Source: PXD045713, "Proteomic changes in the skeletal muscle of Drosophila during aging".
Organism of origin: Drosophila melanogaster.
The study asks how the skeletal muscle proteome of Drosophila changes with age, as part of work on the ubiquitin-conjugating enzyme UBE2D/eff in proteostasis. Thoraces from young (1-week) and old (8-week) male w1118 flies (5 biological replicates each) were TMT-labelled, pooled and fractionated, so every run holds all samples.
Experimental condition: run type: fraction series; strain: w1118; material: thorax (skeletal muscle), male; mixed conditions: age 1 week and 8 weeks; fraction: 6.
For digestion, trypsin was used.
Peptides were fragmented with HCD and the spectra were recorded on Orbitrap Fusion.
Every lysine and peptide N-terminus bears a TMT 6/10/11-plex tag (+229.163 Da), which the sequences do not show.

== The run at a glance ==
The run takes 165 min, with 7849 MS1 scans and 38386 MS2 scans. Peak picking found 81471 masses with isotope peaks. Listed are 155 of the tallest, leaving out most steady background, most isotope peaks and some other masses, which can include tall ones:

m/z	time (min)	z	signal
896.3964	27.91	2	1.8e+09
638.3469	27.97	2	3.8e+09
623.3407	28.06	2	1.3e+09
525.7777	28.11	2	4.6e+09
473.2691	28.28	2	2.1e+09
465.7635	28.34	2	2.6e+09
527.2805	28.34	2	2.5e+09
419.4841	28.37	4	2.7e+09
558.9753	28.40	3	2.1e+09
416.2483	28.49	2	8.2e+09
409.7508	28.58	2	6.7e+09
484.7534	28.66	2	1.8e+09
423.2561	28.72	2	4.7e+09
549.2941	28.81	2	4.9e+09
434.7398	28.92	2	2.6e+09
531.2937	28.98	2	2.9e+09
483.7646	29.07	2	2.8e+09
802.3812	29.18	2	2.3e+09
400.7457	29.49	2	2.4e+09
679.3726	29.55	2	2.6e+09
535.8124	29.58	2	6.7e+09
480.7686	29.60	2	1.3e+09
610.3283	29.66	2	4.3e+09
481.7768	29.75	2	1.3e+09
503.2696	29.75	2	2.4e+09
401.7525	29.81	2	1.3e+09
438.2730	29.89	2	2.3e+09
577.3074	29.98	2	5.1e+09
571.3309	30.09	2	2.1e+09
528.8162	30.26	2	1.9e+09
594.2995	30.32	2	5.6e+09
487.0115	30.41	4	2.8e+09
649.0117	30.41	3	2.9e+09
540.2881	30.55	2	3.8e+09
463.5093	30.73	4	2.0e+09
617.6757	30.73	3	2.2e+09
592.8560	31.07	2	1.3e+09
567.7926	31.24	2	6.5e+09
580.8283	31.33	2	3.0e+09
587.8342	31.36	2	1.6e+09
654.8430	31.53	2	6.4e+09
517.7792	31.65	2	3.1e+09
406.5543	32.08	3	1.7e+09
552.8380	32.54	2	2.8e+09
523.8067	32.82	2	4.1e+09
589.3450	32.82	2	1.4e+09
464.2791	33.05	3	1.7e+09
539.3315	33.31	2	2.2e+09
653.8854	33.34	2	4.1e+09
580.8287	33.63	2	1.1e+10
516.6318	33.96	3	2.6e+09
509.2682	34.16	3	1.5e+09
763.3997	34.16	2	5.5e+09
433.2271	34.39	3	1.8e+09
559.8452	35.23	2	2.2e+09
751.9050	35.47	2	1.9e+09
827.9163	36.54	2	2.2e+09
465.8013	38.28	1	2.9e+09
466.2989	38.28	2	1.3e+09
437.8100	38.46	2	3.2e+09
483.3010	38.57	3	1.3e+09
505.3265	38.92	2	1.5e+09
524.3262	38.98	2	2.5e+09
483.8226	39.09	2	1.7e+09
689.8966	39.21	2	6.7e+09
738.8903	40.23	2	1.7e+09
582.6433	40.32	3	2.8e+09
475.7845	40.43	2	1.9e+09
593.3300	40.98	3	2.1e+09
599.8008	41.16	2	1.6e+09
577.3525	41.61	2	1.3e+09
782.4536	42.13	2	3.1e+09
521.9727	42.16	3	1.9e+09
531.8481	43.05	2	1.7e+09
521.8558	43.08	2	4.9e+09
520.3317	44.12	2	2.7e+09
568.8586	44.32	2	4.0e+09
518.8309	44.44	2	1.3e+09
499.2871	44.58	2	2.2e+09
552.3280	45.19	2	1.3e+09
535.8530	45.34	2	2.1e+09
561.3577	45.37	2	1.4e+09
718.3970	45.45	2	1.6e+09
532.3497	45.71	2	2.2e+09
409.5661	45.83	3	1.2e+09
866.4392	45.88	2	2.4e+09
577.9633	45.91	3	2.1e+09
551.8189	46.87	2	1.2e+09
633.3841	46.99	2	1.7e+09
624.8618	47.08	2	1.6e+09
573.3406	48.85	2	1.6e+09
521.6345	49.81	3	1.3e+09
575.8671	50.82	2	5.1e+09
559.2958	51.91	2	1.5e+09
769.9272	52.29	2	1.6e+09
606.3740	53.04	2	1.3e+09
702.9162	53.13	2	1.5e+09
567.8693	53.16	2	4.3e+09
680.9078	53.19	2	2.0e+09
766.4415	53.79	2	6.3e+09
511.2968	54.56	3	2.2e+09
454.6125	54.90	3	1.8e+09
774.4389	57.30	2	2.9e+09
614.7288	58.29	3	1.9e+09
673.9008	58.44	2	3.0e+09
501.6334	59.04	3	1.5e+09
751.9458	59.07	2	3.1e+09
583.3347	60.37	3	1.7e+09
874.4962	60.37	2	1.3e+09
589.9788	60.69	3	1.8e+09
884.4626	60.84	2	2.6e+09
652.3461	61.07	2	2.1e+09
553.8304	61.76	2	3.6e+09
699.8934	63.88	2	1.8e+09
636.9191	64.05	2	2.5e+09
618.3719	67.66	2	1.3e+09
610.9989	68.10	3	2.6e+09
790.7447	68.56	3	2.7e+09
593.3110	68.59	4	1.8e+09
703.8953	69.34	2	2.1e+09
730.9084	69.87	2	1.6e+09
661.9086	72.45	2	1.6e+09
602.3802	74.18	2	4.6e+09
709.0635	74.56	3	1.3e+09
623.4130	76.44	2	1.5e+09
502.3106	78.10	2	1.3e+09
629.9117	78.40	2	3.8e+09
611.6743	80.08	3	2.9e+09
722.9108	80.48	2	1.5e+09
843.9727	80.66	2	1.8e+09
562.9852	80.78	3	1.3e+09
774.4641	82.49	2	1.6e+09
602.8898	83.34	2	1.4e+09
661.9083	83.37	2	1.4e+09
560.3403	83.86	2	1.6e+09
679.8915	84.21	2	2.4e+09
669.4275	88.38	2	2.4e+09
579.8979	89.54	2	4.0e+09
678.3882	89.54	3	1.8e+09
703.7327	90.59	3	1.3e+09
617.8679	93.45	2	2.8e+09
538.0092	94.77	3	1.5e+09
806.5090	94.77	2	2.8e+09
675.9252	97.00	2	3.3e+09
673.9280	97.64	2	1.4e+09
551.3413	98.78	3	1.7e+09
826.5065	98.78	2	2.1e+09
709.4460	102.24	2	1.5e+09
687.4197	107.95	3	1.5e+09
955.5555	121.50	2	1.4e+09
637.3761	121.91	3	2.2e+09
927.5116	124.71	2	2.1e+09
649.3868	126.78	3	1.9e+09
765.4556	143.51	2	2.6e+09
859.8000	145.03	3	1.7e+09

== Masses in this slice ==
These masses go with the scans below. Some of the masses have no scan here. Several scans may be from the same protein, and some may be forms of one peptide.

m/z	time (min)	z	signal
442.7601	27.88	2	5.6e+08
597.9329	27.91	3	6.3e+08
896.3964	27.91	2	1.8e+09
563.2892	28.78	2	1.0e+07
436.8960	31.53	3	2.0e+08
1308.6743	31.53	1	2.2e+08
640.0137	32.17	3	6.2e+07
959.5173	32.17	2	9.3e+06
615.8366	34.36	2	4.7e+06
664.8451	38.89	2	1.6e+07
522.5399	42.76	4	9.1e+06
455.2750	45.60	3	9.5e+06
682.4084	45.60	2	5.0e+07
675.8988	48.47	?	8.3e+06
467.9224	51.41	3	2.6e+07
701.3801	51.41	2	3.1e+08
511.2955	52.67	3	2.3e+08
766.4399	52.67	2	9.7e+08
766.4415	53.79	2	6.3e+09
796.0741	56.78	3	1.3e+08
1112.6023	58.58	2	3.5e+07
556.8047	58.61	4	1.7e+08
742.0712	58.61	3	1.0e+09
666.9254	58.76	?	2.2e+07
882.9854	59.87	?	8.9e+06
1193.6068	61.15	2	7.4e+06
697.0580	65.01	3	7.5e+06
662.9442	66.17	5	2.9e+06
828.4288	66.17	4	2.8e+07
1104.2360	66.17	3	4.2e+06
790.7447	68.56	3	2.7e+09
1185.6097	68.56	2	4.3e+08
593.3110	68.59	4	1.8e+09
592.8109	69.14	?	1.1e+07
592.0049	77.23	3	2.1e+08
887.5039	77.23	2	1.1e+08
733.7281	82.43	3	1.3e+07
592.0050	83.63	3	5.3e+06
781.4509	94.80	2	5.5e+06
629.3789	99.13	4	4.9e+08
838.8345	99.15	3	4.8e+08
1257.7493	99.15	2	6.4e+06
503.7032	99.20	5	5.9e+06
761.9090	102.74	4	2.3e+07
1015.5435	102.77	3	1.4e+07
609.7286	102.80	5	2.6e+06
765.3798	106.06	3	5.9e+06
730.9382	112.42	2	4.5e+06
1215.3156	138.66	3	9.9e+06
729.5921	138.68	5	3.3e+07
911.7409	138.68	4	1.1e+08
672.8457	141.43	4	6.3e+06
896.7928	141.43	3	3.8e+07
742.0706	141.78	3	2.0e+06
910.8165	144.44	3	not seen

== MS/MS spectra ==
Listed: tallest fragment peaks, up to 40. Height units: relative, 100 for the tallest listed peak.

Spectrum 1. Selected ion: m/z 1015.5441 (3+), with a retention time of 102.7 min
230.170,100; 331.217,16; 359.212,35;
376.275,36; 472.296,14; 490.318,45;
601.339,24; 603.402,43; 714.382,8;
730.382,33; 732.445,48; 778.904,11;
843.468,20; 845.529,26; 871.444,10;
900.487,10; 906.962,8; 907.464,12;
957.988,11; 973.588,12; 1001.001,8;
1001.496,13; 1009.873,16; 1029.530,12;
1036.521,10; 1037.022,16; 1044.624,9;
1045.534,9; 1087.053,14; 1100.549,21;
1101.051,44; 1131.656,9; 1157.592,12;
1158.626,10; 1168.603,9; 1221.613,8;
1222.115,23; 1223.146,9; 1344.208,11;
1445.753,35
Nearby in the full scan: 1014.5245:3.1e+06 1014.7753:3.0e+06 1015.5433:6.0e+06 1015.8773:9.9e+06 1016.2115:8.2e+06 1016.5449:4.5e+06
Interpretation: ELEELGERLEEAGGATSAQIELNK
Assignment confidence: 99%
Labelled peaks: tag ion 230.170, a1 331.217, b1 359.212, y1 376.275, b2 472.296, y2 490.318, b3 601.339, y3 603.402, b10++ 714.382, b4 730.382, y4 732.445, b11++ 778.904, b5 843.468, y5 845.529, b14++ 871.444, b6 900.487, b15++ 906.962, b15++ M+1 907.464, y6 973.588, b17++ 1001.001, b17++ M+1 1001.496, parent-NH3+++ 1009.873, b7 1029.530, b18++ 1036.521, b18++ M+1 1037.022, y7 1044.624, b19++ 1100.549, b19++ M+1 1101.051, y8 1131.656, b8-NH3 1168.603, b21++ 1221.613, b21++ M+1 1222.115

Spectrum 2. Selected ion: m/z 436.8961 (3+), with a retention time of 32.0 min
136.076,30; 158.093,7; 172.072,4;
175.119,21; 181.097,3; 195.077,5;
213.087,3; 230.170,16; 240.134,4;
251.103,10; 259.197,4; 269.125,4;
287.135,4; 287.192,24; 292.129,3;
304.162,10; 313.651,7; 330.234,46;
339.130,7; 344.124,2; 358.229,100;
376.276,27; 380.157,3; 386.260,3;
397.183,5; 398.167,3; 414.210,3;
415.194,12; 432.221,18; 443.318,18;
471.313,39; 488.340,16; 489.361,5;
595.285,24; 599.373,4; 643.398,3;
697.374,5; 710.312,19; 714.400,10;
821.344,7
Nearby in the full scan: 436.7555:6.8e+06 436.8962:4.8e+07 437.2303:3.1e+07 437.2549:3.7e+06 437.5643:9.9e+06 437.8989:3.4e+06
Interpretation: GALQDYQER
Assignment confidence: 99%
Labelled peaks: imm(Y) 136.076, y1-NH3 158.093, y1 175.119, tag ion 230.170, a1 259.197, y2-NH3 287.135, b1 287.192, int YQ 292.129, y2 304.162, a2 330.234, b2 358.229, y3-H2O 414.210, y3-NH3 415.194, y3 432.221, a3 443.318, b3 471.313, y4 595.285, b4 599.373, b5-NH3 697.374, y5 710.312, b5 714.400, y6-NH3 821.344

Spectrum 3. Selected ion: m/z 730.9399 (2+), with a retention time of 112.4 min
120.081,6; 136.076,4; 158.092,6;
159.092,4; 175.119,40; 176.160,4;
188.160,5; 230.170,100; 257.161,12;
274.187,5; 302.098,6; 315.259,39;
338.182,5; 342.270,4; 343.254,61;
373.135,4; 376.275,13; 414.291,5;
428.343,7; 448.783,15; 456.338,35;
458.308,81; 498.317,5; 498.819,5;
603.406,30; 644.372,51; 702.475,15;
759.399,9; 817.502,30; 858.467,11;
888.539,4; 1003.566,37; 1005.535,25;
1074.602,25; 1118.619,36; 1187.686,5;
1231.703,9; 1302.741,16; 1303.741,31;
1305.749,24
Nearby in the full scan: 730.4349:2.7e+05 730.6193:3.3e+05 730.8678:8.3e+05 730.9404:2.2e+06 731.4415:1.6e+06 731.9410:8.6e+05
Interpretation: IIFVDADAIVR
Assignment confidence: 99%
Labelled peaks: imm(F) 120.081, y1-NH3 158.092, y1 175.119, tag ion 230.170, y2-NH3 257.161, y2 274.187, int DAD 302.098, a1 315.259, b1 343.254, int DADA 373.135, a2 428.343, b2 456.338, y4 458.308, b3 603.406, y6 644.372, b4 702.475, y7 759.399, b5 817.502, y8 858.467, b6 888.539, b7 1003.566, y9 1005.535, b8 1074.602, y10 1118.619, b9 1187.686

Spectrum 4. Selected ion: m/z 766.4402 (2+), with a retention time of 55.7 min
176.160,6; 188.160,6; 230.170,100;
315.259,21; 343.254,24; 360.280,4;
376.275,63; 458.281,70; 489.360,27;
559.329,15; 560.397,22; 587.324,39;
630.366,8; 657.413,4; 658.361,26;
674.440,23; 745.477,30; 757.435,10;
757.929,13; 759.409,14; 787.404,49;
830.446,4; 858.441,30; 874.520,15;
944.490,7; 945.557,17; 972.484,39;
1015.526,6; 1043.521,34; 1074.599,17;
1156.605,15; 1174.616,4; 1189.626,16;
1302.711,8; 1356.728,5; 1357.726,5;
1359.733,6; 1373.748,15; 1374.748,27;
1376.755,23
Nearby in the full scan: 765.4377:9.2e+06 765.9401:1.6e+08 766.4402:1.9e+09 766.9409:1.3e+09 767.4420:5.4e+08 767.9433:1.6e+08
Interpretation: LDEAEANALK
Assignment confidence: 99%
Labelled peaks: tag ion 230.170, a1 315.259, b1 343.254, y1 376.275, b2 458.281, y2 489.360, a3 559.329, y3 560.397, b3 587.324, a4 630.366, y4-NH3 657.413, b4 658.361, y4 674.440, y5 745.477, parent-H2O++ 757.435, parent-NH3++ 757.929, a5 759.409, b5 787.404, a6 830.446, b6 858.441, y6 874.520, a7 944.490, y7 945.557, b7 972.484, a8 1015.526, b8 1043.521, y8 1074.599, b9 1156.605, y9 1189.626

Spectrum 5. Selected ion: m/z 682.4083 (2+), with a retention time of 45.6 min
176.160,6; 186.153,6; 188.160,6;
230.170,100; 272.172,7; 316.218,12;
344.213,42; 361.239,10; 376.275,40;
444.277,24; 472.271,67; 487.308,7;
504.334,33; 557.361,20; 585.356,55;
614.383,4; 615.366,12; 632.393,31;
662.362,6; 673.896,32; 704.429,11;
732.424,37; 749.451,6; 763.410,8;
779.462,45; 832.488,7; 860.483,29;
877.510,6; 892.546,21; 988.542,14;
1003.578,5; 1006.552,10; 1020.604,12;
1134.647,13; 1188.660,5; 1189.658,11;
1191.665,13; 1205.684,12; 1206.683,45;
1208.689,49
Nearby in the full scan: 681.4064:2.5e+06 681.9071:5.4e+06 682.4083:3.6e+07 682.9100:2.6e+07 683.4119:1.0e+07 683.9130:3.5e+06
Interpretation: NQLFQQK
Assignment confidence: 99%
Labelled peaks: tag ion 230.170, a1 316.218, b1 344.213, y1 376.275, a2 444.277, b2 472.271, y2-NH3 487.308, y2 504.334, a3 557.361, b3 585.356, y3-H2O 614.383, y3-NH3 615.366, y3 632.393, parent-NH3++ 673.896, a4 704.429, b4 732.424, y4 779.462, a5 832.488, b5 860.483, y5 892.546, b6 988.542, y6-NH3 1003.578, y6 1020.604

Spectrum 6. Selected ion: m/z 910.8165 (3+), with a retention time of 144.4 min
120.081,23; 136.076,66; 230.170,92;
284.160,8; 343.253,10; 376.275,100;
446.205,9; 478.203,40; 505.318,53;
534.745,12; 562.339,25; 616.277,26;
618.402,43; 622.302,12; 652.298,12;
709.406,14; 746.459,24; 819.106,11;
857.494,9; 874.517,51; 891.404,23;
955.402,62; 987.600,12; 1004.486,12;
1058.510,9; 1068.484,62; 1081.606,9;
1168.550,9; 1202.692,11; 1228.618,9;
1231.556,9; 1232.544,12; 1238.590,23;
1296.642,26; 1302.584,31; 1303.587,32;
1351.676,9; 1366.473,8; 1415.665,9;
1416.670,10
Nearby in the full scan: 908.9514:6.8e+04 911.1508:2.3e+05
Interpretation: YDNM(+15.99)ADLYAIINTIQQLEK
Assignment confidence: 99%
Labelled peaks: imm(Y) 136.076, tag ion 230.170, y1 376.275, y2 505.318, y3 618.402, b3 622.302, y4 746.459, y5-NH3 857.494, y5 874.517, b6-CH4SO 891.404, b6 955.402, y6 987.600, b7-CH4SO 1004.486, b7 1068.484, y8 1202.692, b8 1231.556, b9-CH4SO 1238.590, b9 1302.584, b9 M+1 1303.587, b10-CH4SO 1351.676, b10 1415.665, b10 M+1 1416.670

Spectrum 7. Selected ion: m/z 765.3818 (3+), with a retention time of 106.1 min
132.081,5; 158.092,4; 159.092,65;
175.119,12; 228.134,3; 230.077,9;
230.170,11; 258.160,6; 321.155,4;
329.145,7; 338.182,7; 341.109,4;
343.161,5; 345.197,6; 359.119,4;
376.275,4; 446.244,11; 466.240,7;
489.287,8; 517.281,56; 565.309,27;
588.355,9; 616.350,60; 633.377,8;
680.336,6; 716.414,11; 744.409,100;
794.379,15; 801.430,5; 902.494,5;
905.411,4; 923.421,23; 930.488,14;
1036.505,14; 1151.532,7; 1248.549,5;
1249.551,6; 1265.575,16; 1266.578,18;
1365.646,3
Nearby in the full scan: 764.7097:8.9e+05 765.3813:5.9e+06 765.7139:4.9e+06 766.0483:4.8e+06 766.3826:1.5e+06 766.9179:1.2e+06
Interpretation: DTAVQWVNDIENDVQYR
Assignment confidence: 99%
Labelled peaks: y1-NH3 158.092, imm(W) 159.092, y1 175.119, int VQ 228.134, int ND 230.077, tag ion 230.170, y2-NH3 321.155, int VND 329.145, y2 338.182, int END-H2O 341.109, int NDI 343.161, b1 345.197, int END 359.119, b2 446.244, y3 466.240, a3 489.287, b3 517.281, y4 565.309, a4 588.355, b4 616.350, y5 680.336, a5 716.414, b5 744.409, y6 794.379, a6 902.494, y7-H2O 905.411, y7 923.421, b6 930.488, y8 1036.505, y9 1151.532, y10-NH3 1248.549, y10-NH3 M+1 1249.551, y10 1265.575, y10 M+1 1266.578

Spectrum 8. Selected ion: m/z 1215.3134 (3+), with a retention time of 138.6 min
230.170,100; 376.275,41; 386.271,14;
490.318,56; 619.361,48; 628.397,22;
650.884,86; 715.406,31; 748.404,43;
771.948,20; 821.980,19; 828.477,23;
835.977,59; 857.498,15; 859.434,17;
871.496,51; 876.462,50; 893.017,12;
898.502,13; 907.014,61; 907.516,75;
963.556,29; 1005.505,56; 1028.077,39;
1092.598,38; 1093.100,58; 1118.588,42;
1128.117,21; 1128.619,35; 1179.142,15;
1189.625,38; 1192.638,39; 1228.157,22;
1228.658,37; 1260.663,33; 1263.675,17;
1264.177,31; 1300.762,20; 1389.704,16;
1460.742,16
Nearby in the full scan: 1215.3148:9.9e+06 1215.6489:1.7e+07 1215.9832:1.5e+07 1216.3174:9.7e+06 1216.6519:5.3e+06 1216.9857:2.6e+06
Interpretation: RLEAEKDELQAALEEAEAALEQEENK
Assignment confidence: 99%
Labelled peaks: tag ion 230.170, y1 376.275, b1 386.271, y2 490.318, y3 619.361, b3 628.397, b7++ 650.884, b8++ 715.406, y4 748.404, b9++ 771.948, b5 828.477, b10++ 835.977, y5-NH3 859.434, b11++ 871.496, y5 876.462, b12-NH3++ 898.502, b12++ 907.014, b12++ M+1 907.516, b13++ 963.556, y6 1005.505, b14++ 1028.077, b15++ 1092.598, b15++ M+1 1093.100, y7 1118.588, b16++ 1128.117, b16++ M+1 1128.619, y8 1189.625, b17++ 1192.638, b18++ 1228.157, b18++ M+1 1228.658, y9 1260.663, b19++ 1263.675, b19++ M+1 1264.177, b7 1300.762, y10 1389.704, y11 1460.742

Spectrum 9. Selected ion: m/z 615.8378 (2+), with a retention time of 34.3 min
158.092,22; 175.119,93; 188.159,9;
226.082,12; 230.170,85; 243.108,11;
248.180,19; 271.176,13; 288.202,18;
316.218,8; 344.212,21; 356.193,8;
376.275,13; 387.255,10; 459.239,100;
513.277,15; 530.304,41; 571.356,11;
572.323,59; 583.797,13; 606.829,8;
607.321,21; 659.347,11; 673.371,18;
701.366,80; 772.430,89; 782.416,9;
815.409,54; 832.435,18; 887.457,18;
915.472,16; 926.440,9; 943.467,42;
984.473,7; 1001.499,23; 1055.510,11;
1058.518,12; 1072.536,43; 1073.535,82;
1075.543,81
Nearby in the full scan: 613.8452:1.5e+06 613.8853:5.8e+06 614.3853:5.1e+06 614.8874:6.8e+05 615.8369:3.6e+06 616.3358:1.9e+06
Interpretation: NDLENQLR
Assignment confidence: 99%
Labelled peaks: y1-NH3 158.092, y1 175.119, tag ion 230.170, int NQ 243.108, y2-NH3 271.176, y2 288.202, a1 316.218, b1 344.212, int NQL 356.193, b2 459.239, y4-NH3 513.277, y4 530.304, b3 572.323, parent-H2O++ 606.829, parent-NH3++ 607.321, y5 659.347, a4 673.371, b4 701.366, y6 772.430, b5 815.409, y7 887.457, a6 915.472, b6-NH3 926.440, b6 943.467

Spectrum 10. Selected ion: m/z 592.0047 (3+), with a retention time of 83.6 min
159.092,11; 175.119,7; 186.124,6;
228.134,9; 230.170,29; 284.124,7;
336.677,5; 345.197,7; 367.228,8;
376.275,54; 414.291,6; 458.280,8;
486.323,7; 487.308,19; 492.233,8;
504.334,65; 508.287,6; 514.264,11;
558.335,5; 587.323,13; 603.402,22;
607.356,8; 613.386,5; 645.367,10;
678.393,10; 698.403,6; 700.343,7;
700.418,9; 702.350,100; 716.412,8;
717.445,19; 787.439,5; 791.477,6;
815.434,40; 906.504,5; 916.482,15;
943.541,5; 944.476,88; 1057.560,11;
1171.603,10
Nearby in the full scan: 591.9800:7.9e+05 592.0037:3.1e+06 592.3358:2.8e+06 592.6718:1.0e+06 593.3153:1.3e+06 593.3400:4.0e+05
Interpretation: DIEDLELNVQK
Assignment confidence: 99%
Labelled peaks: int LN 228.134, tag ion 230.170, b1 345.197, y1 376.275, b2 458.280, y2-H2O 486.323, y2-NH3 487.308, y2 504.334, b3 587.323, y3 603.402, y4-NH3 700.418, b4 702.350, y4 717.445, a5 787.439, b5 815.434, a6 916.482, b6 944.476, b7 1057.560, b8 1171.603

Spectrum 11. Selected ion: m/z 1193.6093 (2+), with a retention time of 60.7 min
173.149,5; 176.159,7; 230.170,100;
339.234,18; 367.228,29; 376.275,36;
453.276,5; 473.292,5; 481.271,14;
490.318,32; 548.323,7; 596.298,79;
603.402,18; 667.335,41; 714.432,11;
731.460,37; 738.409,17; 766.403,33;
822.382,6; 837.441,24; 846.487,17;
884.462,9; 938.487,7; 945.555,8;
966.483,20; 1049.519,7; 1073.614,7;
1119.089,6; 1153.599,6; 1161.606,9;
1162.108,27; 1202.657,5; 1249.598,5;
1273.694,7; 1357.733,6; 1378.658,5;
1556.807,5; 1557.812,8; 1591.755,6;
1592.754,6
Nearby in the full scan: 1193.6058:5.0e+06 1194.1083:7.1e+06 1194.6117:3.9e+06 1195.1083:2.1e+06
Interpretation: HNDAVAEM(+15.99)AEQVDQLNK
Assignment confidence: 99%
Labelled peaks: tag ion 230.170, a1 339.234, b1 367.228, y1 376.275, a2 453.276, y2-NH3 473.292, b2 481.271, y2 490.318, b3 596.298, y3 603.402, b4 667.335, y4-NH3 714.432, y4 731.460, a5 738.409, b5 766.403, b6 837.441, y5 846.487, a7 938.487, y6 945.555, b7 966.483, b8-CH4SO 1049.519, y7 1073.614, parent-CH4SO++ 1161.606, y8 1202.657, b10-CH4SO 1249.598, y9 1273.694, y12-CH4SO 1556.807, y12-CH4SO M+1 1557.812, b13-CH4SO 1591.755, b13-CH4SO M+1 1592.754

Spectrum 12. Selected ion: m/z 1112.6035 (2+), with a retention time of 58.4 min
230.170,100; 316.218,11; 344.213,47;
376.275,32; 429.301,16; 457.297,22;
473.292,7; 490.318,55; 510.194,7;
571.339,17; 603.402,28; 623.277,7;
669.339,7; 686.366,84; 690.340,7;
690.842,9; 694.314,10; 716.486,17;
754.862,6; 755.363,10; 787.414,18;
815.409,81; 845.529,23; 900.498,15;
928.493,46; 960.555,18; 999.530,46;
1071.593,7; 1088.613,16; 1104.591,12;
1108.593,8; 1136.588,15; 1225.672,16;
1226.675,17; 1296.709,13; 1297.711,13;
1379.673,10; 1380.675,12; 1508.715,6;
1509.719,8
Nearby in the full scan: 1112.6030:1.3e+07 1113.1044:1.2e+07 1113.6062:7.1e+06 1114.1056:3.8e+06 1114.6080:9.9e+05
Interpretation: NLNDEIAHQDELINK
Assignment confidence: 99%
Labelled peaks: tag ion 230.170, a1 316.218, b1 344.213, y1 376.275, a2 429.301, b2 457.297, y2-NH3 473.292, y2 490.318, int HQDE 510.194, b3 571.339, y3 603.402, b4-NH3 669.339, b4 686.366, b10++ 690.340, b10++ M+1 690.842, y4 716.486, b11++ 754.862, b11++ M+1 755.363, a5 787.414, b5 815.409, y5 845.529, a6 900.498, b6 928.493, y6 960.555, b7 999.530, y7-NH3 1071.593, y7 1088.613, a8 1108.593, b8 1136.588, y8 1225.672, y8 M+1 1226.675, y9 1296.709, y9 M+1 1297.711, b10 1379.673, b10 M+1 1380.675, b11 1508.715, b11 M+1 1509.719

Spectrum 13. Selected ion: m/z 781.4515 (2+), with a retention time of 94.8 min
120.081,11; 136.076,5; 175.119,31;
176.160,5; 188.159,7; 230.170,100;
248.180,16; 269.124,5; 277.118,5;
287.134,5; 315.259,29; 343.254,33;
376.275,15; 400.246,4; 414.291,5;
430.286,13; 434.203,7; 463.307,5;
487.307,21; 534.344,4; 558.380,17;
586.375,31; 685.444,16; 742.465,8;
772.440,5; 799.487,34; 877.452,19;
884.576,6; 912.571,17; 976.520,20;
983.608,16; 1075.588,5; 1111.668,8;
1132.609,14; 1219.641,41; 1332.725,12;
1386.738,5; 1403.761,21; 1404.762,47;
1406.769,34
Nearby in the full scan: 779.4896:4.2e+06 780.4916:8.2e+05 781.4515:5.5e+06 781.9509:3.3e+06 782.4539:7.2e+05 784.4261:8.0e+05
Interpretation: LSGVVGGLAQFER
Assignment confidence: 99%
Labelled peaks: imm(F) 120.081, y1 175.119, tag ion 230.170, int FE 277.118, y2-NH3 287.134, a1 315.259, b1 343.254, b2 430.286, y3-NH3 434.203, b3 487.307, a4 558.380, b4 586.375, b5 685.444, b6 742.465, parent-H2O++ 772.440, b7 799.487, y8 877.452, a8 884.576, b8 912.571, y9 976.520, b9 983.608, y10 1075.588, b10 1111.668, y11 1132.609, y12 1219.641

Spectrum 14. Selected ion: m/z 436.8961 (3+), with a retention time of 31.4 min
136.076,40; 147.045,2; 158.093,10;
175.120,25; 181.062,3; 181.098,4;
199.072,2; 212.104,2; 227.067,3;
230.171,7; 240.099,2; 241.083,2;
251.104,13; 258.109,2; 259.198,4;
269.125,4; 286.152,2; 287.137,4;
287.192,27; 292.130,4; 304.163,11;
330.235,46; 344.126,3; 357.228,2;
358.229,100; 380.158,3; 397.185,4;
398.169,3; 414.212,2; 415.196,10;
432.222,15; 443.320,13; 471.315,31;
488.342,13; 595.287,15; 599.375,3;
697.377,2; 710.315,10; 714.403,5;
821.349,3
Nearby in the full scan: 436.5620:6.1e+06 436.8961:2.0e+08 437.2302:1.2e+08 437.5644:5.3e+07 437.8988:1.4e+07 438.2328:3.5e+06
The same precursor as scan 2. Shared peaks include scan 2's b3, b4, b5, y1, y2, y3, y4 and y5.
Interpretation: GALQDYQER
Assignment confidence: 99%
Labelled peaks: imm(Y) 136.076, y1-NH3 158.093, y1 175.120, tag ion 230.171, int QE-H2O 240.099, int QE 258.109, a1 259.198, y2-H2O 286.152, y2-NH3 287.137, b1 287.192, int YQ 292.130, y2 304.163, a2 330.235, b2 358.229, y3-H2O 414.212, y3-NH3 415.196, y3 432.222, a3 443.320, b3 471.315, y4 595.287, b4 599.375, b5-NH3 697.377, y5 710.315, b5 714.403, y6-NH3 821.349

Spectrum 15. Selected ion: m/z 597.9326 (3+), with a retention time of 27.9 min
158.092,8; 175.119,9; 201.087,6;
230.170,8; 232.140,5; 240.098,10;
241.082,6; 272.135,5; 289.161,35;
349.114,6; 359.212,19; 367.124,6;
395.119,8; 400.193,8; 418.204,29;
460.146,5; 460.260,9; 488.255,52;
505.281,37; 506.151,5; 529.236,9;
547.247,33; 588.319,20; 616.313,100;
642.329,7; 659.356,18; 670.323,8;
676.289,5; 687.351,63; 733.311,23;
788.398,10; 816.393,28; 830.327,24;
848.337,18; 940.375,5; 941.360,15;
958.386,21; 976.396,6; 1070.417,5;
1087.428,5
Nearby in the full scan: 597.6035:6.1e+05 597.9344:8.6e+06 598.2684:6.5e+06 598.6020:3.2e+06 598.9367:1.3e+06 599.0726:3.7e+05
Interpretation: EEQAEQDGEEEGGR
Assignment confidence: 99%
Labelled peaks: y1-NH3 158.092, y1 175.119, int AE 201.087, tag ion 230.170, y2 232.140, y3-NH3 272.135, y3 289.161, b1 359.212, y4-H2O 400.193, y4 418.204, a2 460.260, b2 488.255, y5-H2O 529.236, y5 547.247, a3 588.319, b3 616.313, a4 659.356, b4-NH3 670.323, y6 676.289, b4 687.351, y7 733.311, a5 788.398, b5 816.393, y8-H2O 830.327, y8 848.337, y9-H2O 958.386, y9 976.396, y10-H2O 1087.428

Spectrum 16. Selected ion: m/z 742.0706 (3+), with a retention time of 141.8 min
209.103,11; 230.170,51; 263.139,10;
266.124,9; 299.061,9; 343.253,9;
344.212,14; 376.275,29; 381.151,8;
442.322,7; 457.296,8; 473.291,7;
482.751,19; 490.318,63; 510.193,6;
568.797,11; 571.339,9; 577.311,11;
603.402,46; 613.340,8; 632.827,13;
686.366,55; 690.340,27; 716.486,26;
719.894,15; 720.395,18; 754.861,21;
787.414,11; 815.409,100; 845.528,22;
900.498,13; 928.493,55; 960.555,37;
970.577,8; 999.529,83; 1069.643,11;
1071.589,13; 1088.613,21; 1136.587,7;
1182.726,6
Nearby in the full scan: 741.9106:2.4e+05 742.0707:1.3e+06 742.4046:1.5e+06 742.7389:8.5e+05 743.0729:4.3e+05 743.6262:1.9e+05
Same neutral mass as scan 12, at another charge, but 83 min later. Recurring here: scan 12's b11++, y1, y2, y3, y4, y5, y6 and y7.
Interpretation: NLNDEIAHQDELINK
Assignment confidence: 99%
Labelled peaks: int AH 209.103, tag ion 230.170, int HQ 266.124, b1 344.212, y1 376.275, int HQD 381.151, b2 457.296, y2-NH3 473.291, y2 490.318, int HQDE 510.193, b8++ 568.797, b3 571.339, y3 603.402, y8++ 613.340, b9++ 632.827, b4 686.366, b10++ 690.340, y4 716.486, b11++ 754.861, a5 787.414, b5 815.409, y5 845.528, a6 900.498, b6 928.493, y6 960.555, b7 999.529, y7-NH3 1071.589, y7 1088.613, b8 1136.587

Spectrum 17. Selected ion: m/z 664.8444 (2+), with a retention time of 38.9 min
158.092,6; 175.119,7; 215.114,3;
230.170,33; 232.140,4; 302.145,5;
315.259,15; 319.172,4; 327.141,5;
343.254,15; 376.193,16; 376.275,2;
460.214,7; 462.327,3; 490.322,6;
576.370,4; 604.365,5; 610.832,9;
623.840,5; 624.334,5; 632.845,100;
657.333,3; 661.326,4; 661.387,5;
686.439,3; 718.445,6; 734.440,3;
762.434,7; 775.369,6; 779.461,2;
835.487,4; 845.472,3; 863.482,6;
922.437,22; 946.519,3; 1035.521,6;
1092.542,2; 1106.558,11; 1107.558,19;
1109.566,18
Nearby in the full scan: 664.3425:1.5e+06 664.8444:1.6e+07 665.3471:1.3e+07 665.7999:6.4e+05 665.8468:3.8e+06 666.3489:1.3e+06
Interpretation: IFNGTTM(+15.99)SGR
Assignment confidence: 99%
Labelled peaks: y1-NH3 158.092, y1 175.119, y2-NH3 215.114, tag ion 230.170, y2 232.140, y3-NH3 302.145, a1 315.259, y3 319.172, b1 343.254, a2 462.327, b2 490.322, a3 576.370, b3 604.365, parent-CH4SO++ 632.845, y7-CH4SO 661.326, b4 661.387, a5 734.440, b5 762.434, y8-CH4SO 775.369, a6 835.487, b6-H2O 845.472, b6 863.482, y9-CH4SO 922.437, b7-CH4SO 946.519

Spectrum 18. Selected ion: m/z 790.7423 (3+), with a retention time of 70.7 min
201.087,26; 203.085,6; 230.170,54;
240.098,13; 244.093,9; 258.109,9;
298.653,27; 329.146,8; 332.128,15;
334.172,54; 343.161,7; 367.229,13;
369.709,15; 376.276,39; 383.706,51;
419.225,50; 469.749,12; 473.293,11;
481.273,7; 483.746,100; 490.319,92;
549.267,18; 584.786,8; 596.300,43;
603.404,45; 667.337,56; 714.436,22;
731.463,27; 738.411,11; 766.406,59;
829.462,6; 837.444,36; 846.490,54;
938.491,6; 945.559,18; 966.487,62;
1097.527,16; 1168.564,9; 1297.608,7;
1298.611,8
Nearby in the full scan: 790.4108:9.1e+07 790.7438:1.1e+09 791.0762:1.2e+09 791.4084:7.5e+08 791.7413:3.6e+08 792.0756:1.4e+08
Compared with scan 11, the neutral mass is about 16.00 Da lighter. Recurring here: that scan's b6, b7, y1, y2, y3, y4, y5 and y6.
Interpretation: HNDAVAEMAEQVDQLNK
Assignment confidence: 99%
Labelled peaks: int AE 201.087, int MA 203.085, tag ion 230.170, int EQ-H2O 240.098, int DQ 244.093, int EQ 258.109, b3++ 298.653, int AEQ 329.146, int AEM 332.128, b4++ 334.172, int QVD 343.161, b1 367.229, y1 376.276, b5++ 383.706, b6++ 419.225, y2-NH3 473.293, b2 481.273, b7++ 483.746, y2 490.319, b8++ 549.267, b9++ 584.786, b3 596.300, y3 603.404, b4 667.337, y4-NH3 714.436, y4 731.463, a5 738.411, b5 766.406, y5-NH3 829.462, b6 837.444, y5 846.490, a7 938.491, y6 945.559, b7 966.487, b8 1097.527, b9 1168.564, b10 1297.608, b10 M+1 1298.611

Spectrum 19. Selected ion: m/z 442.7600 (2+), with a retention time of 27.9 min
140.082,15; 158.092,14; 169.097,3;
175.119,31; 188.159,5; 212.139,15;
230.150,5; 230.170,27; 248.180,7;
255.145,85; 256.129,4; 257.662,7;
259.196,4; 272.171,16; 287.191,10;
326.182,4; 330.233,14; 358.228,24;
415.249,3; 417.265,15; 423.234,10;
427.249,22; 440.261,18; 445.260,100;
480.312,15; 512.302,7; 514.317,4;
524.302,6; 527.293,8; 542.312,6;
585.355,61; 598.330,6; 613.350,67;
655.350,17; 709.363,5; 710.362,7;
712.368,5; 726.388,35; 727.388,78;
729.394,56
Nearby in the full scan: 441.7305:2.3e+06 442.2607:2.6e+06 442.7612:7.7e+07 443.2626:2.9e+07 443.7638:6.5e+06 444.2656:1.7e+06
Interpretation: GASPAPR
Assignment confidence: 99%
Labelled peaks: y1-NH3 158.092, int PA 169.097, y1 175.119, tag ion 230.170, y2-NH3 255.145, int ASP 256.129, a1 259.196, y2 272.171, b1 287.191, y3-NH3 326.182, a2 330.233, b2 358.228, a3 417.265, y4-NH3 423.234, b3-H2O 427.249, y4 440.261, b3 445.260, a4 514.317, b4-H2O 524.302, y5 527.293, b4 542.312, a5 585.355, y6 598.330, b5 613.350

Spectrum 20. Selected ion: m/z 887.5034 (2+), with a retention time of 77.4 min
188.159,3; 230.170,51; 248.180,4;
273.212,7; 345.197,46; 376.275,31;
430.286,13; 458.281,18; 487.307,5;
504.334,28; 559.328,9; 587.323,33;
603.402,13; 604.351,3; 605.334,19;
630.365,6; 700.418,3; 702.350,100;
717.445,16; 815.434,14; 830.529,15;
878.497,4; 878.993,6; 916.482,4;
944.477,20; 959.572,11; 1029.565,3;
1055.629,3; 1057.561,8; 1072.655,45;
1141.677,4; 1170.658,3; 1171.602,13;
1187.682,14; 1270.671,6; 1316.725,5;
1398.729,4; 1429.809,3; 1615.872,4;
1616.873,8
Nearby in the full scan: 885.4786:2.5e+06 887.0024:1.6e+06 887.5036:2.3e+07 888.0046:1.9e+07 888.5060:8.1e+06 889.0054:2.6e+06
Same neutral mass as scan 10, in a different charge state, but 6 min earlier. Recurring here: that scan's b5, b6, b7, b8, y1, y2, y3 and y4.
Interpretation: DIEDLELNVQK
Assignment confidence: 99%
Labelled peaks: tag ion 230.170, b1 345.197, y1 376.275, a2 430.286, b2 458.281, y2-NH3 487.307, y2 504.334, a3 559.328, b3 587.323, y3 603.402, y4-NH3 700.418, b4 702.350, y4 717.445, b5 815.434, y5 830.529, parent-H2O++ 878.497, parent-NH3++ 878.993, a6 916.482, b6 944.477, y6 959.572, a7 1029.565, y7-NH3 1055.629, b7 1057.561, y7 1072.655, y8-NH3 1170.658, b8 1171.602, y8 1187.682, b9 1270.671, y9 1316.725, b10 1398.729, y10 1429.809

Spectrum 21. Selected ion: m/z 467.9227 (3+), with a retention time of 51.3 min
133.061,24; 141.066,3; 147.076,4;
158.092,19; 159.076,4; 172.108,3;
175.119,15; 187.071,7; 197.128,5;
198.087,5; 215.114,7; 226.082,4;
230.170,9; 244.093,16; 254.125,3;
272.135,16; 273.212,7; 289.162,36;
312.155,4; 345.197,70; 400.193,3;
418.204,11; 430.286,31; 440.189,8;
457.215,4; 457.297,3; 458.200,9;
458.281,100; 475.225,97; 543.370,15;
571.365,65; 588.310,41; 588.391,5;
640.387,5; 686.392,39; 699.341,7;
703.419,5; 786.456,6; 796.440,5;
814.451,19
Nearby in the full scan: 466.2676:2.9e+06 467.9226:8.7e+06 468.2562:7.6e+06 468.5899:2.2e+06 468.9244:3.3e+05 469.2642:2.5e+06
Interpretation: DLLDQIGEGGR
Assignment confidence: 99%
Labelled peaks: y1-NH3 158.092, int GE-CO 159.076, y1 175.119, int GE 187.071, y2-NH3 215.114, tag ion 230.170, int DQ 244.093, y3-NH3 272.135, y3 289.162, b1 345.197, y4-H2O 400.193, y4 418.204, a2 430.286, y5-H2O 457.215, y5-NH3 458.200, b2 458.281, y5 475.225, a3 543.370, b3 571.365, y6 588.310, b4 686.392, y7-NH3 699.341, a5 786.456, b5-H2O 796.440, b5 814.451

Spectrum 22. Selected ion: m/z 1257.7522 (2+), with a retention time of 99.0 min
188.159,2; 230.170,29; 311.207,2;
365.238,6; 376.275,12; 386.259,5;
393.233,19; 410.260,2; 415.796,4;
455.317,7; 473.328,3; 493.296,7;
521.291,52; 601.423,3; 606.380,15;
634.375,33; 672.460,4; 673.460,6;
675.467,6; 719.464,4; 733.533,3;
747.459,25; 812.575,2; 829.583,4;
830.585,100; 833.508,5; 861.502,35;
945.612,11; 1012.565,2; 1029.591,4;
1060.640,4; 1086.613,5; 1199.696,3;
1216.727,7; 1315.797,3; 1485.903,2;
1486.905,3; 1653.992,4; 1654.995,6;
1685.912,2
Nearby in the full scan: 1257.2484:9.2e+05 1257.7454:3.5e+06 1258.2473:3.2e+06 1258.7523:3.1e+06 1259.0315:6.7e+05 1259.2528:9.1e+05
Interpretation: YQILNPAGIVGVDDPKK
Assignment confidence: 99%
Labelled peaks: tag ion 230.170, a1 365.238, y1 376.275, b1 393.233, int PK 455.317, a2 493.296, b2 521.291, a3 606.380, b3 634.375, a4 719.464, y2 733.533, b4 747.459, y3-H2O 812.575, y3 830.585, a5 833.508, b5 861.502, y4 945.612, b7-NH3 1012.565, b7 1029.591, y5 1060.640, b8 1086.613, b9 1199.696, y7 1216.727, y8 1315.797, y10 1485.903, y10 M+1 1486.905, y12 1653.992, y12 M+1 1654.995

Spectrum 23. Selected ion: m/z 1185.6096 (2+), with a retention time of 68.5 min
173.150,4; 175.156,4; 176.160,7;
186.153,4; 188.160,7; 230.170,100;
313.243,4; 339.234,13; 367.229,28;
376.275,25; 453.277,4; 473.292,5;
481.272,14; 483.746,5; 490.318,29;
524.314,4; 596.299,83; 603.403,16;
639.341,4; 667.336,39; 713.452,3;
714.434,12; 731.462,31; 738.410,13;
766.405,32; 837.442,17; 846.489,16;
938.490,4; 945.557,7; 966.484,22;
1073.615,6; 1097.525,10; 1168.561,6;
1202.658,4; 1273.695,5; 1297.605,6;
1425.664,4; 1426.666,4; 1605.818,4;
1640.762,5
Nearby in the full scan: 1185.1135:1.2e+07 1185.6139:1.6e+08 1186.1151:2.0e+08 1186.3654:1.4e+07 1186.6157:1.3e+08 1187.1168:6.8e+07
Same neutral mass as scan 18, at another charge, but 2 min earlier. Shared peaks include that scan's b9, b10, y1, y2, y3, y4, y5 and y6.
Interpretation: HNDAVAEMAEQVDQLNK
Assignment confidence: 99%
Labelled peaks: tag ion 230.170, a1 339.234, b1 367.229, y1 376.275, a2 453.277, y2-NH3 473.292, b2 481.272, y2 490.318, b3 596.299, y3 603.403, a4 639.341, b4 667.336, y4-H2O 713.452, y4-NH3 714.434, y4 731.462, a5 738.410, b5 766.405, b6 837.442, y5 846.489, a7 938.490, y6 945.557, b7 966.484, y7 1073.615, b8 1097.525, b9 1168.561, y8 1202.658, y9 1273.695, b10 1297.605, b11 1425.664, b11 M+1 1426.666

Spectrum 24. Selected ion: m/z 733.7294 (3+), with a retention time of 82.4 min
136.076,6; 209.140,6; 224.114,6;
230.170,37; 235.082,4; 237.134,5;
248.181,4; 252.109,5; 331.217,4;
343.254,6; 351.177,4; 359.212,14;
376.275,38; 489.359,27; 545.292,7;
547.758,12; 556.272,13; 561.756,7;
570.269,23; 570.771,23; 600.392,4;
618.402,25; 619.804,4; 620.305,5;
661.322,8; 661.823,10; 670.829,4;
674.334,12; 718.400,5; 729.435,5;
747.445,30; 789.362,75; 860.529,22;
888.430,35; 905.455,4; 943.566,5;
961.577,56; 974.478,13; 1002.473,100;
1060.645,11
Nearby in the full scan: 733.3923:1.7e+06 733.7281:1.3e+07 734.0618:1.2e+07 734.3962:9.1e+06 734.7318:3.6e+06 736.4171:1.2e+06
Interpretation: EWEDVNHVTLEELK
Assignment confidence: 99%
Labelled peaks: int HV-CO 209.140, int NH-CO 224.114, tag ion 230.170, int HV 237.134, int NH 252.109, a1 331.217, int VNH 351.177, b1 359.212, y1 376.275, y2 489.359, b2 545.292, b7-NH3++ 561.756, b7++ 570.269, b7++ M+1 570.771, y3-H2O 600.392, y3 618.402, b8++ 619.804, b8++ M+1 620.305, b9-H2O++ 661.322, b9-H2O++ M+1 661.823, b3 674.334, y4-H2O 729.435, y4 747.445, b4 789.362, y5 860.529, b5 888.430, y6-H2O 943.566, y6 961.577, a6 974.478, b6 1002.473, y7 1060.645

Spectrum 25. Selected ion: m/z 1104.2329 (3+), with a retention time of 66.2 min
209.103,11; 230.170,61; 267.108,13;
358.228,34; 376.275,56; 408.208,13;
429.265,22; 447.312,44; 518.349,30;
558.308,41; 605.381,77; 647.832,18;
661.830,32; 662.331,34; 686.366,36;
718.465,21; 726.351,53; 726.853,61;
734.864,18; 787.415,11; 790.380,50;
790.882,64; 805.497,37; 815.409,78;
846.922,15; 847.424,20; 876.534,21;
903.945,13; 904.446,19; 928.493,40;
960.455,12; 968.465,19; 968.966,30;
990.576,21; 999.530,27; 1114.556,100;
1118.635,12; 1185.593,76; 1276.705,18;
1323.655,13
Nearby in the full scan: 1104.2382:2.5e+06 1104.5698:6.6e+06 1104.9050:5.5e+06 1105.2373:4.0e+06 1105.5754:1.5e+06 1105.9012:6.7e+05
Interpretation: QAEQELADAHEQLNEVSAQNASISAAK
Assignment confidence: 99%
Labelled peaks: int AH 209.103, tag ion 230.170, int HE 267.108, b1 358.228, y1 376.275, b2 429.265, y2 447.312, y3 518.349, b3 558.308, y4 605.381, b10++ 661.830, b10++ M+1 662.331, b4 686.366, y5 718.465, b11++ 726.351, b11++ M+1 726.853, a5 787.415, b12++ 790.380, b12++ M+1 790.882, y6 805.497, b5 815.409, b13++ 846.922, b13++ M+1 847.424, y7 876.534, b14++ 903.945, b14++ M+1 904.446, b6 928.493, b15++ 968.465, b15++ M+1 968.966, y8 990.576, b7 999.530, b8 1114.556, y9 1118.635, b9 1185.593, y11 1276.705

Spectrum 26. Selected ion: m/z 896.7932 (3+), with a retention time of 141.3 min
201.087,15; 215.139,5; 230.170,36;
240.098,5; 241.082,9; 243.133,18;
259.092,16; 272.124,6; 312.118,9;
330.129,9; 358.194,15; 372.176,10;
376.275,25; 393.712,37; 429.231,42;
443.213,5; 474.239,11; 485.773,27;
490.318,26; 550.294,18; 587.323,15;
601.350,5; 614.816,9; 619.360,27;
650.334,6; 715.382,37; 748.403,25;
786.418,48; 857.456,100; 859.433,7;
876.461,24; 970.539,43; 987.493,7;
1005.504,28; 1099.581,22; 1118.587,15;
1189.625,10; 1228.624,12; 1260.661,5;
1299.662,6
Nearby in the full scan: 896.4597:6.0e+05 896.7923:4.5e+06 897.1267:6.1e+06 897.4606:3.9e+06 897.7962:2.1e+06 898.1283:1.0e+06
Compared with scan 8, this peptide measures about 955.56 Da lighter. Shared peaks include scan 8's y2, y3, y4, y5, y6, y7, y8 and y9.
Interpretation: DELQAALEEAEAALEQEENK
Assignment confidence: 99%
Labelled peaks: int EA 201.087, int EL-CO 215.139, tag ion 230.170, int EE-H2O 241.082, int EL 243.133, int EE 259.092, int AEA 272.124, int EEA-H2O 312.118, int EEA 330.129, int LEE 372.176, y1 376.275, int ALEE 443.213, b2 474.239, y2 490.318, b3 587.323, y3-H2O 601.350, y3 619.360, b4 715.382, y4 748.403, b5 786.418, b6 857.456, y5-NH3 859.433, y5 876.461, b7 970.539, y16++ 987.493, y6 1005.504, b8 1099.581, y7 1118.587, y8 1189.625, b9 1228.624, y9 1260.661, b10 1299.662

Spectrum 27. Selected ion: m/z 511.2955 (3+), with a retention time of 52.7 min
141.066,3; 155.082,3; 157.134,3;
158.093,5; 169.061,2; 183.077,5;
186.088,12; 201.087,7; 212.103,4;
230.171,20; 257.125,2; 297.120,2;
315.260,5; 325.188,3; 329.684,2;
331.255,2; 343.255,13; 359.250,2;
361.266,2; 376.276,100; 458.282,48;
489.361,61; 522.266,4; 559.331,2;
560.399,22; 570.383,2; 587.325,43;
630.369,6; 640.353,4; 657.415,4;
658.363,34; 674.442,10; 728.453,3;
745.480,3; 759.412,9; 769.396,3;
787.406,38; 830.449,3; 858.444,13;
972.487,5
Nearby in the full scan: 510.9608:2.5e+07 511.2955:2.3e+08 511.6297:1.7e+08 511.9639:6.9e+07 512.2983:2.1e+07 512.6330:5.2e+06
The same neutral mass as scan 4, in a different charge state, but 3 min earlier. Shared peaks include that scan's b5, b6, b7, y1, y2, y3, y4 and y5.
Interpretation: LDEAEANALK
Assignment confidence: 99%
Labelled peaks: int AN-CO 158.093, int EA-H2O 183.077, int AN 186.088, int EA 201.087, tag ion 230.171, int ANA 257.125, a1 315.260, b1 343.255, y1-NH3 359.250, y1 376.276, b2 458.282, y2 489.361, a3 559.331, y3 560.399, b3 587.325, a4 630.369, b4-H2O 640.353, y4-NH3 657.415, b4 658.363, y4 674.442, y5-NH3 728.453, y5 745.480, a5 759.412, b5-H2O 769.396, b5 787.406, a6 830.449, b6 858.444, b7 972.487

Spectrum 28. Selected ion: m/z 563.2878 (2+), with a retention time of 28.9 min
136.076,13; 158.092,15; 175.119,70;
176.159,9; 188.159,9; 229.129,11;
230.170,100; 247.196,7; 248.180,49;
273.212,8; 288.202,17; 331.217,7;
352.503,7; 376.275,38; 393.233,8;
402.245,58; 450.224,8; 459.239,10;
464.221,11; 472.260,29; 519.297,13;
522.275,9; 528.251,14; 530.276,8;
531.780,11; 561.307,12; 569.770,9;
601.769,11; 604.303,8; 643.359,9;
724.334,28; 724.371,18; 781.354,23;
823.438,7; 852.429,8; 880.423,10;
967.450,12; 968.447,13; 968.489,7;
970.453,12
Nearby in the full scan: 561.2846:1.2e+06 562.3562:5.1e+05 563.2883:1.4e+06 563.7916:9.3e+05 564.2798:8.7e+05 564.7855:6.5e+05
Interpretation: YESDGVAR
Assignment confidence: 99%
Labelled peaks: imm(Y) 136.076, y1-NH3 158.092, y1 175.119, y2-NH3 229.129, tag ion 230.170, b1 393.233, y4 402.245, b2 522.275, y6 604.303, b4 724.334, b5 781.354, a6 852.429, b6 880.423

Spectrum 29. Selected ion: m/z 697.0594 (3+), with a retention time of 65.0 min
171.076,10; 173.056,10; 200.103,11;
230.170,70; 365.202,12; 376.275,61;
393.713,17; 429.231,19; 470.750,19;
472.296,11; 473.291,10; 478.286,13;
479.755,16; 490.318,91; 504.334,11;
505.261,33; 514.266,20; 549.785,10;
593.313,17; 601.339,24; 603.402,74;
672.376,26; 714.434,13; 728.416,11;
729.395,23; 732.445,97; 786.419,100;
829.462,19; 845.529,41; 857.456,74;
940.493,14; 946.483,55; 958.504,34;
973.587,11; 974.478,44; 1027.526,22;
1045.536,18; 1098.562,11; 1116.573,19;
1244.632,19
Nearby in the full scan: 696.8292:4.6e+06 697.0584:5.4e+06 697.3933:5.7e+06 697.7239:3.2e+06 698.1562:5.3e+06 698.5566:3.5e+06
Relative to scan 1, this peptide measures about 955.45 Da lighter. Shared peaks include scan 1's y1, y2, y3, y4, y5 and y6.
Interpretation: LEEAGGATSAQIELNK
Assignment confidence: 99%
Labelled peaks: int AQ 200.103, tag ion 230.170, y1 376.275, b2 472.296, y2-NH3 473.291, y2 490.318, b3 601.339, y3 603.402, b4 672.376, y4-H2O 714.434, b5 729.395, y4 732.445, b6 786.419, a7 829.462, y5 845.529, b7 857.456, b8-H2O 940.493, b8 958.504, y6 973.587, b9-H2O 1027.526, b9 1045.536, b10-H2O 1098.562, b10 1116.573, b11 1244.632

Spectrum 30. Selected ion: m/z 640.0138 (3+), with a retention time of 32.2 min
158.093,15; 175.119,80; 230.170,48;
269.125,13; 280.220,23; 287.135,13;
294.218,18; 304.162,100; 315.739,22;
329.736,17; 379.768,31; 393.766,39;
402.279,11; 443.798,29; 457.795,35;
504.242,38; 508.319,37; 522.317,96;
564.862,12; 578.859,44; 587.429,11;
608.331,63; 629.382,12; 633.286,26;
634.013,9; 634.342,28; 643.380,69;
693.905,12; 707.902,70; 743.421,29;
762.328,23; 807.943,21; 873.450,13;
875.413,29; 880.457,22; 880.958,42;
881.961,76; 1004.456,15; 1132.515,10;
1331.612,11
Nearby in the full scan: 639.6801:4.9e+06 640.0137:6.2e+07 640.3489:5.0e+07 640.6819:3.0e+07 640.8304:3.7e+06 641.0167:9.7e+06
Interpretation: KAQQELEEAEER
Assignment confidence: 99%
Labelled peaks: y1-NH3 158.093, y1 175.119, tag ion 230.170, y2-NH3 287.135, b1++ 294.218, y2 304.162, b2++ 329.736, b3++ 393.766, b4++ 457.795, y4 504.242, b5++ 522.317, b6++ 578.859, b1 587.429, y5 633.286, parent-H2O+++ 634.013, parent-NH3+++ 634.342, b7++ 643.380, b8++ 707.902, b9++ 743.421, y6 762.328, b10++ 807.943, y7 875.413, y8 1004.456, y9 1132.515, y11 1331.612

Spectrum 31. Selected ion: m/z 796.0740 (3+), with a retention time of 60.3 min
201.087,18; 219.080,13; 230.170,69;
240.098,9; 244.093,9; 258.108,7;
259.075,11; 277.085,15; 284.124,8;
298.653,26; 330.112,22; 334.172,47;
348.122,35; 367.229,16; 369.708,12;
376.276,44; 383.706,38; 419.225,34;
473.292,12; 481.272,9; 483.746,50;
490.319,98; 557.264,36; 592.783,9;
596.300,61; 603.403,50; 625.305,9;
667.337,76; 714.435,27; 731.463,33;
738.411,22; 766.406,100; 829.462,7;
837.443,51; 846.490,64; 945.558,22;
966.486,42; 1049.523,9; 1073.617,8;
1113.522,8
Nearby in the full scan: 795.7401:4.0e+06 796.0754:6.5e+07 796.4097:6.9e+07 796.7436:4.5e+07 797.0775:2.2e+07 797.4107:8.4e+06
The same neutral mass as scan 11, at another charge and at about the same time. Shared peaks include scan 11's b7, y1, y2, y3, y4, y5, y6 and y7.
Interpretation: HNDAVAEM(+15.99)AEQVDQLNK
Assignment confidence: 99%
Labelled peaks: int AE 201.087, int M(+15.99)A 219.080, tag ion 230.170, int EQ-H2O 240.098, int DQ 244.093, int EQ 258.108, int EM(+15.99)-H2O 259.075, int EM(+15.99) 277.085, b3++ 298.653, int AEM(+15.99)-H2O 330.112, b4++ 334.172, int AEM(+15.99) 348.122, b1 367.229, y1 376.276, b5++ 383.706, b6++ 419.225, y2-NH3 473.292, b2 481.272, b7++ 483.746, y2 490.319, b8++ 557.264, b9++ 592.783, b3 596.300, y3 603.403, b4 667.337, y4-NH3 714.435, y4 731.463, a5 738.411, b5 766.406, y5-NH3 829.462, b6 837.443, y5 846.490, y6 945.558, b7 966.486, b8-CH4SO 1049.523, y7 1073.617, b8 1113.522

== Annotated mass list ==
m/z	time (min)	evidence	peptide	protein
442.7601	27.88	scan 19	GASPAPR	Mhc
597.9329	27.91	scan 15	EEQAEQDGEEEGGR	Mhc
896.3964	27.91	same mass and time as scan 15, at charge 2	EEQAEQDGEEEGGR	Mhc
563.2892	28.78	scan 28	YESDGVAR	Mhc
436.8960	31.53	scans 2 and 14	GALQDYQER	Mhc
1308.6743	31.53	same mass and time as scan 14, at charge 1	GALQDYQER	Mhc
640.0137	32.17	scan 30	KAQQELEEAEER	Mhc
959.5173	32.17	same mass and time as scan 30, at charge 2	KAQQELEEAEER	Mhc
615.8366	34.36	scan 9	NDLENQLR	Mhc
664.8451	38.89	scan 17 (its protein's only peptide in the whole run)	IFNGTTM(+15.99)SGR	Neb-cGP (rests on one peptide)
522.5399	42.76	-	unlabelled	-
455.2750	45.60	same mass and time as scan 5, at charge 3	NQLFQQK	Mhc
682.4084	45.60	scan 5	NQLFQQK	Mhc
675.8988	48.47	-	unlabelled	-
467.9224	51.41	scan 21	DLLDQIGEGGR	Mhc
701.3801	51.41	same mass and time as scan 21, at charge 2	DLLDQIGEGGR	Mhc
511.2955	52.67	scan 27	LDEAEANALK	Mhc
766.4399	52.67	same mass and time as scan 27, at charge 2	LDEAEANALK	Mhc
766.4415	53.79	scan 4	LDEAEANALK	Mhc
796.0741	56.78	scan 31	HNDAVAEM(+15.99)AEQVDQLNK	Mhc
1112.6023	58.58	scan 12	NLNDEIAHQDELINK	Mhc
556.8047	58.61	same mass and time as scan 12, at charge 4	NLNDEIAHQDELINK	Mhc
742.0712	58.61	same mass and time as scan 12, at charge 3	NLNDEIAHQDELINK	Mhc
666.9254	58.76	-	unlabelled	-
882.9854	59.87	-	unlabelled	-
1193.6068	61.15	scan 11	HNDAVAEM(+15.99)AEQVDQLNK	Mhc
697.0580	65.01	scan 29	LEEAGGATSAQIELNK	Mhc
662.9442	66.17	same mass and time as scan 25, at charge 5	QAEQELADAHEQLNEVSAQNASISAAK	Mhc
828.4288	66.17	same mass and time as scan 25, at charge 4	QAEQELADAHEQLNEVSAQNASISAAK	Mhc
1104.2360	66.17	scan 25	QAEQELADAHEQLNEVSAQNASISAAK	Mhc
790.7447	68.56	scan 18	HNDAVAEMAEQVDQLNK	Mhc
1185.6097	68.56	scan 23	HNDAVAEMAEQVDQLNK	Mhc
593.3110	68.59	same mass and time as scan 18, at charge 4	HNDAVAEMAEQVDQLNK	Mhc
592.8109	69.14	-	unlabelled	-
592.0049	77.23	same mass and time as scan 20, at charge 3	DIEDLELNVQK	Mhc
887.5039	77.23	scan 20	DIEDLELNVQK	Mhc
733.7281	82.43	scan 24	EWEDVNHVTLEELK	pnut
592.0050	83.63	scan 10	DIEDLELNVQK	Mhc
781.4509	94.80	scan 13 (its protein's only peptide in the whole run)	LSGVVGGLAQFER	Ubr1 (rests on one peptide)
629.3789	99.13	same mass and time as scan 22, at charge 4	YQILNPAGIVGVDDPKK	a variant or close relative of Mhc
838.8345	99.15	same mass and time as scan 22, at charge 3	YQILNPAGIVGVDDPKK	a variant or close relative of Mhc
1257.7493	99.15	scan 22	YQILNPAGIVGVDDPKK	a variant or close relative of Mhc
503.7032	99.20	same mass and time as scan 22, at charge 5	YQILNPAGIVGVDDPKK	a variant or close relative of Mhc
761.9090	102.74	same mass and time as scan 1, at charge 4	ELEELGERLEEAGGATSAQIELNK	Mhc
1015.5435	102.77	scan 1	ELEELGERLEEAGGATSAQIELNK	Mhc
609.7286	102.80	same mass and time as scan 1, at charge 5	ELEELGERLEEAGGATSAQIELNK	Mhc
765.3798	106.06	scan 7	DTAVQWVNDIENDVQYR	Uggt
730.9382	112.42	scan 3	IIFVDADAIVR	Uggt
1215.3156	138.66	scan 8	RLEAEKDELQAALEEAEAALEQEENK	Mhc
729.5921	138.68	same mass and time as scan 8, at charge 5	RLEAEKDELQAALEEAEAALEQEENK	Mhc
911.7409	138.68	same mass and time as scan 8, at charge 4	RLEAEKDELQAALEEAEAALEQEENK	Mhc
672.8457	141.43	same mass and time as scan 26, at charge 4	DELQAALEEAEAALEQEENK	Mhc
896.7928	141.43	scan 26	DELQAALEEAEAALEQEENK	Mhc
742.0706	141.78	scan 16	NLNDEIAHQDELINK	Mhc
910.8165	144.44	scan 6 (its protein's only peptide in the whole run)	YDNM(+15.99)ADLYAIINTIQQLEK	Vps28 (rests on one peptide)

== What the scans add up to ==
- Scans 1, 2, 4, 5, 8, 9, 10, 11, 12, 14, 15, 16, 18, 19, 20, 21, 22, 23, 25, 26, 27, 28, 29, 30 and 31: 18 peptides of Myosin heavy chain, muscle (Mhc, P05661) or of its close relatives.
- Scans 3 and 7: 2 peptides of UDP-glucose:glycoprotein glucosyltransferase (Uggt, Q09332). These scans cover residues 444-460 and 1338-1348 of its 1548 residues.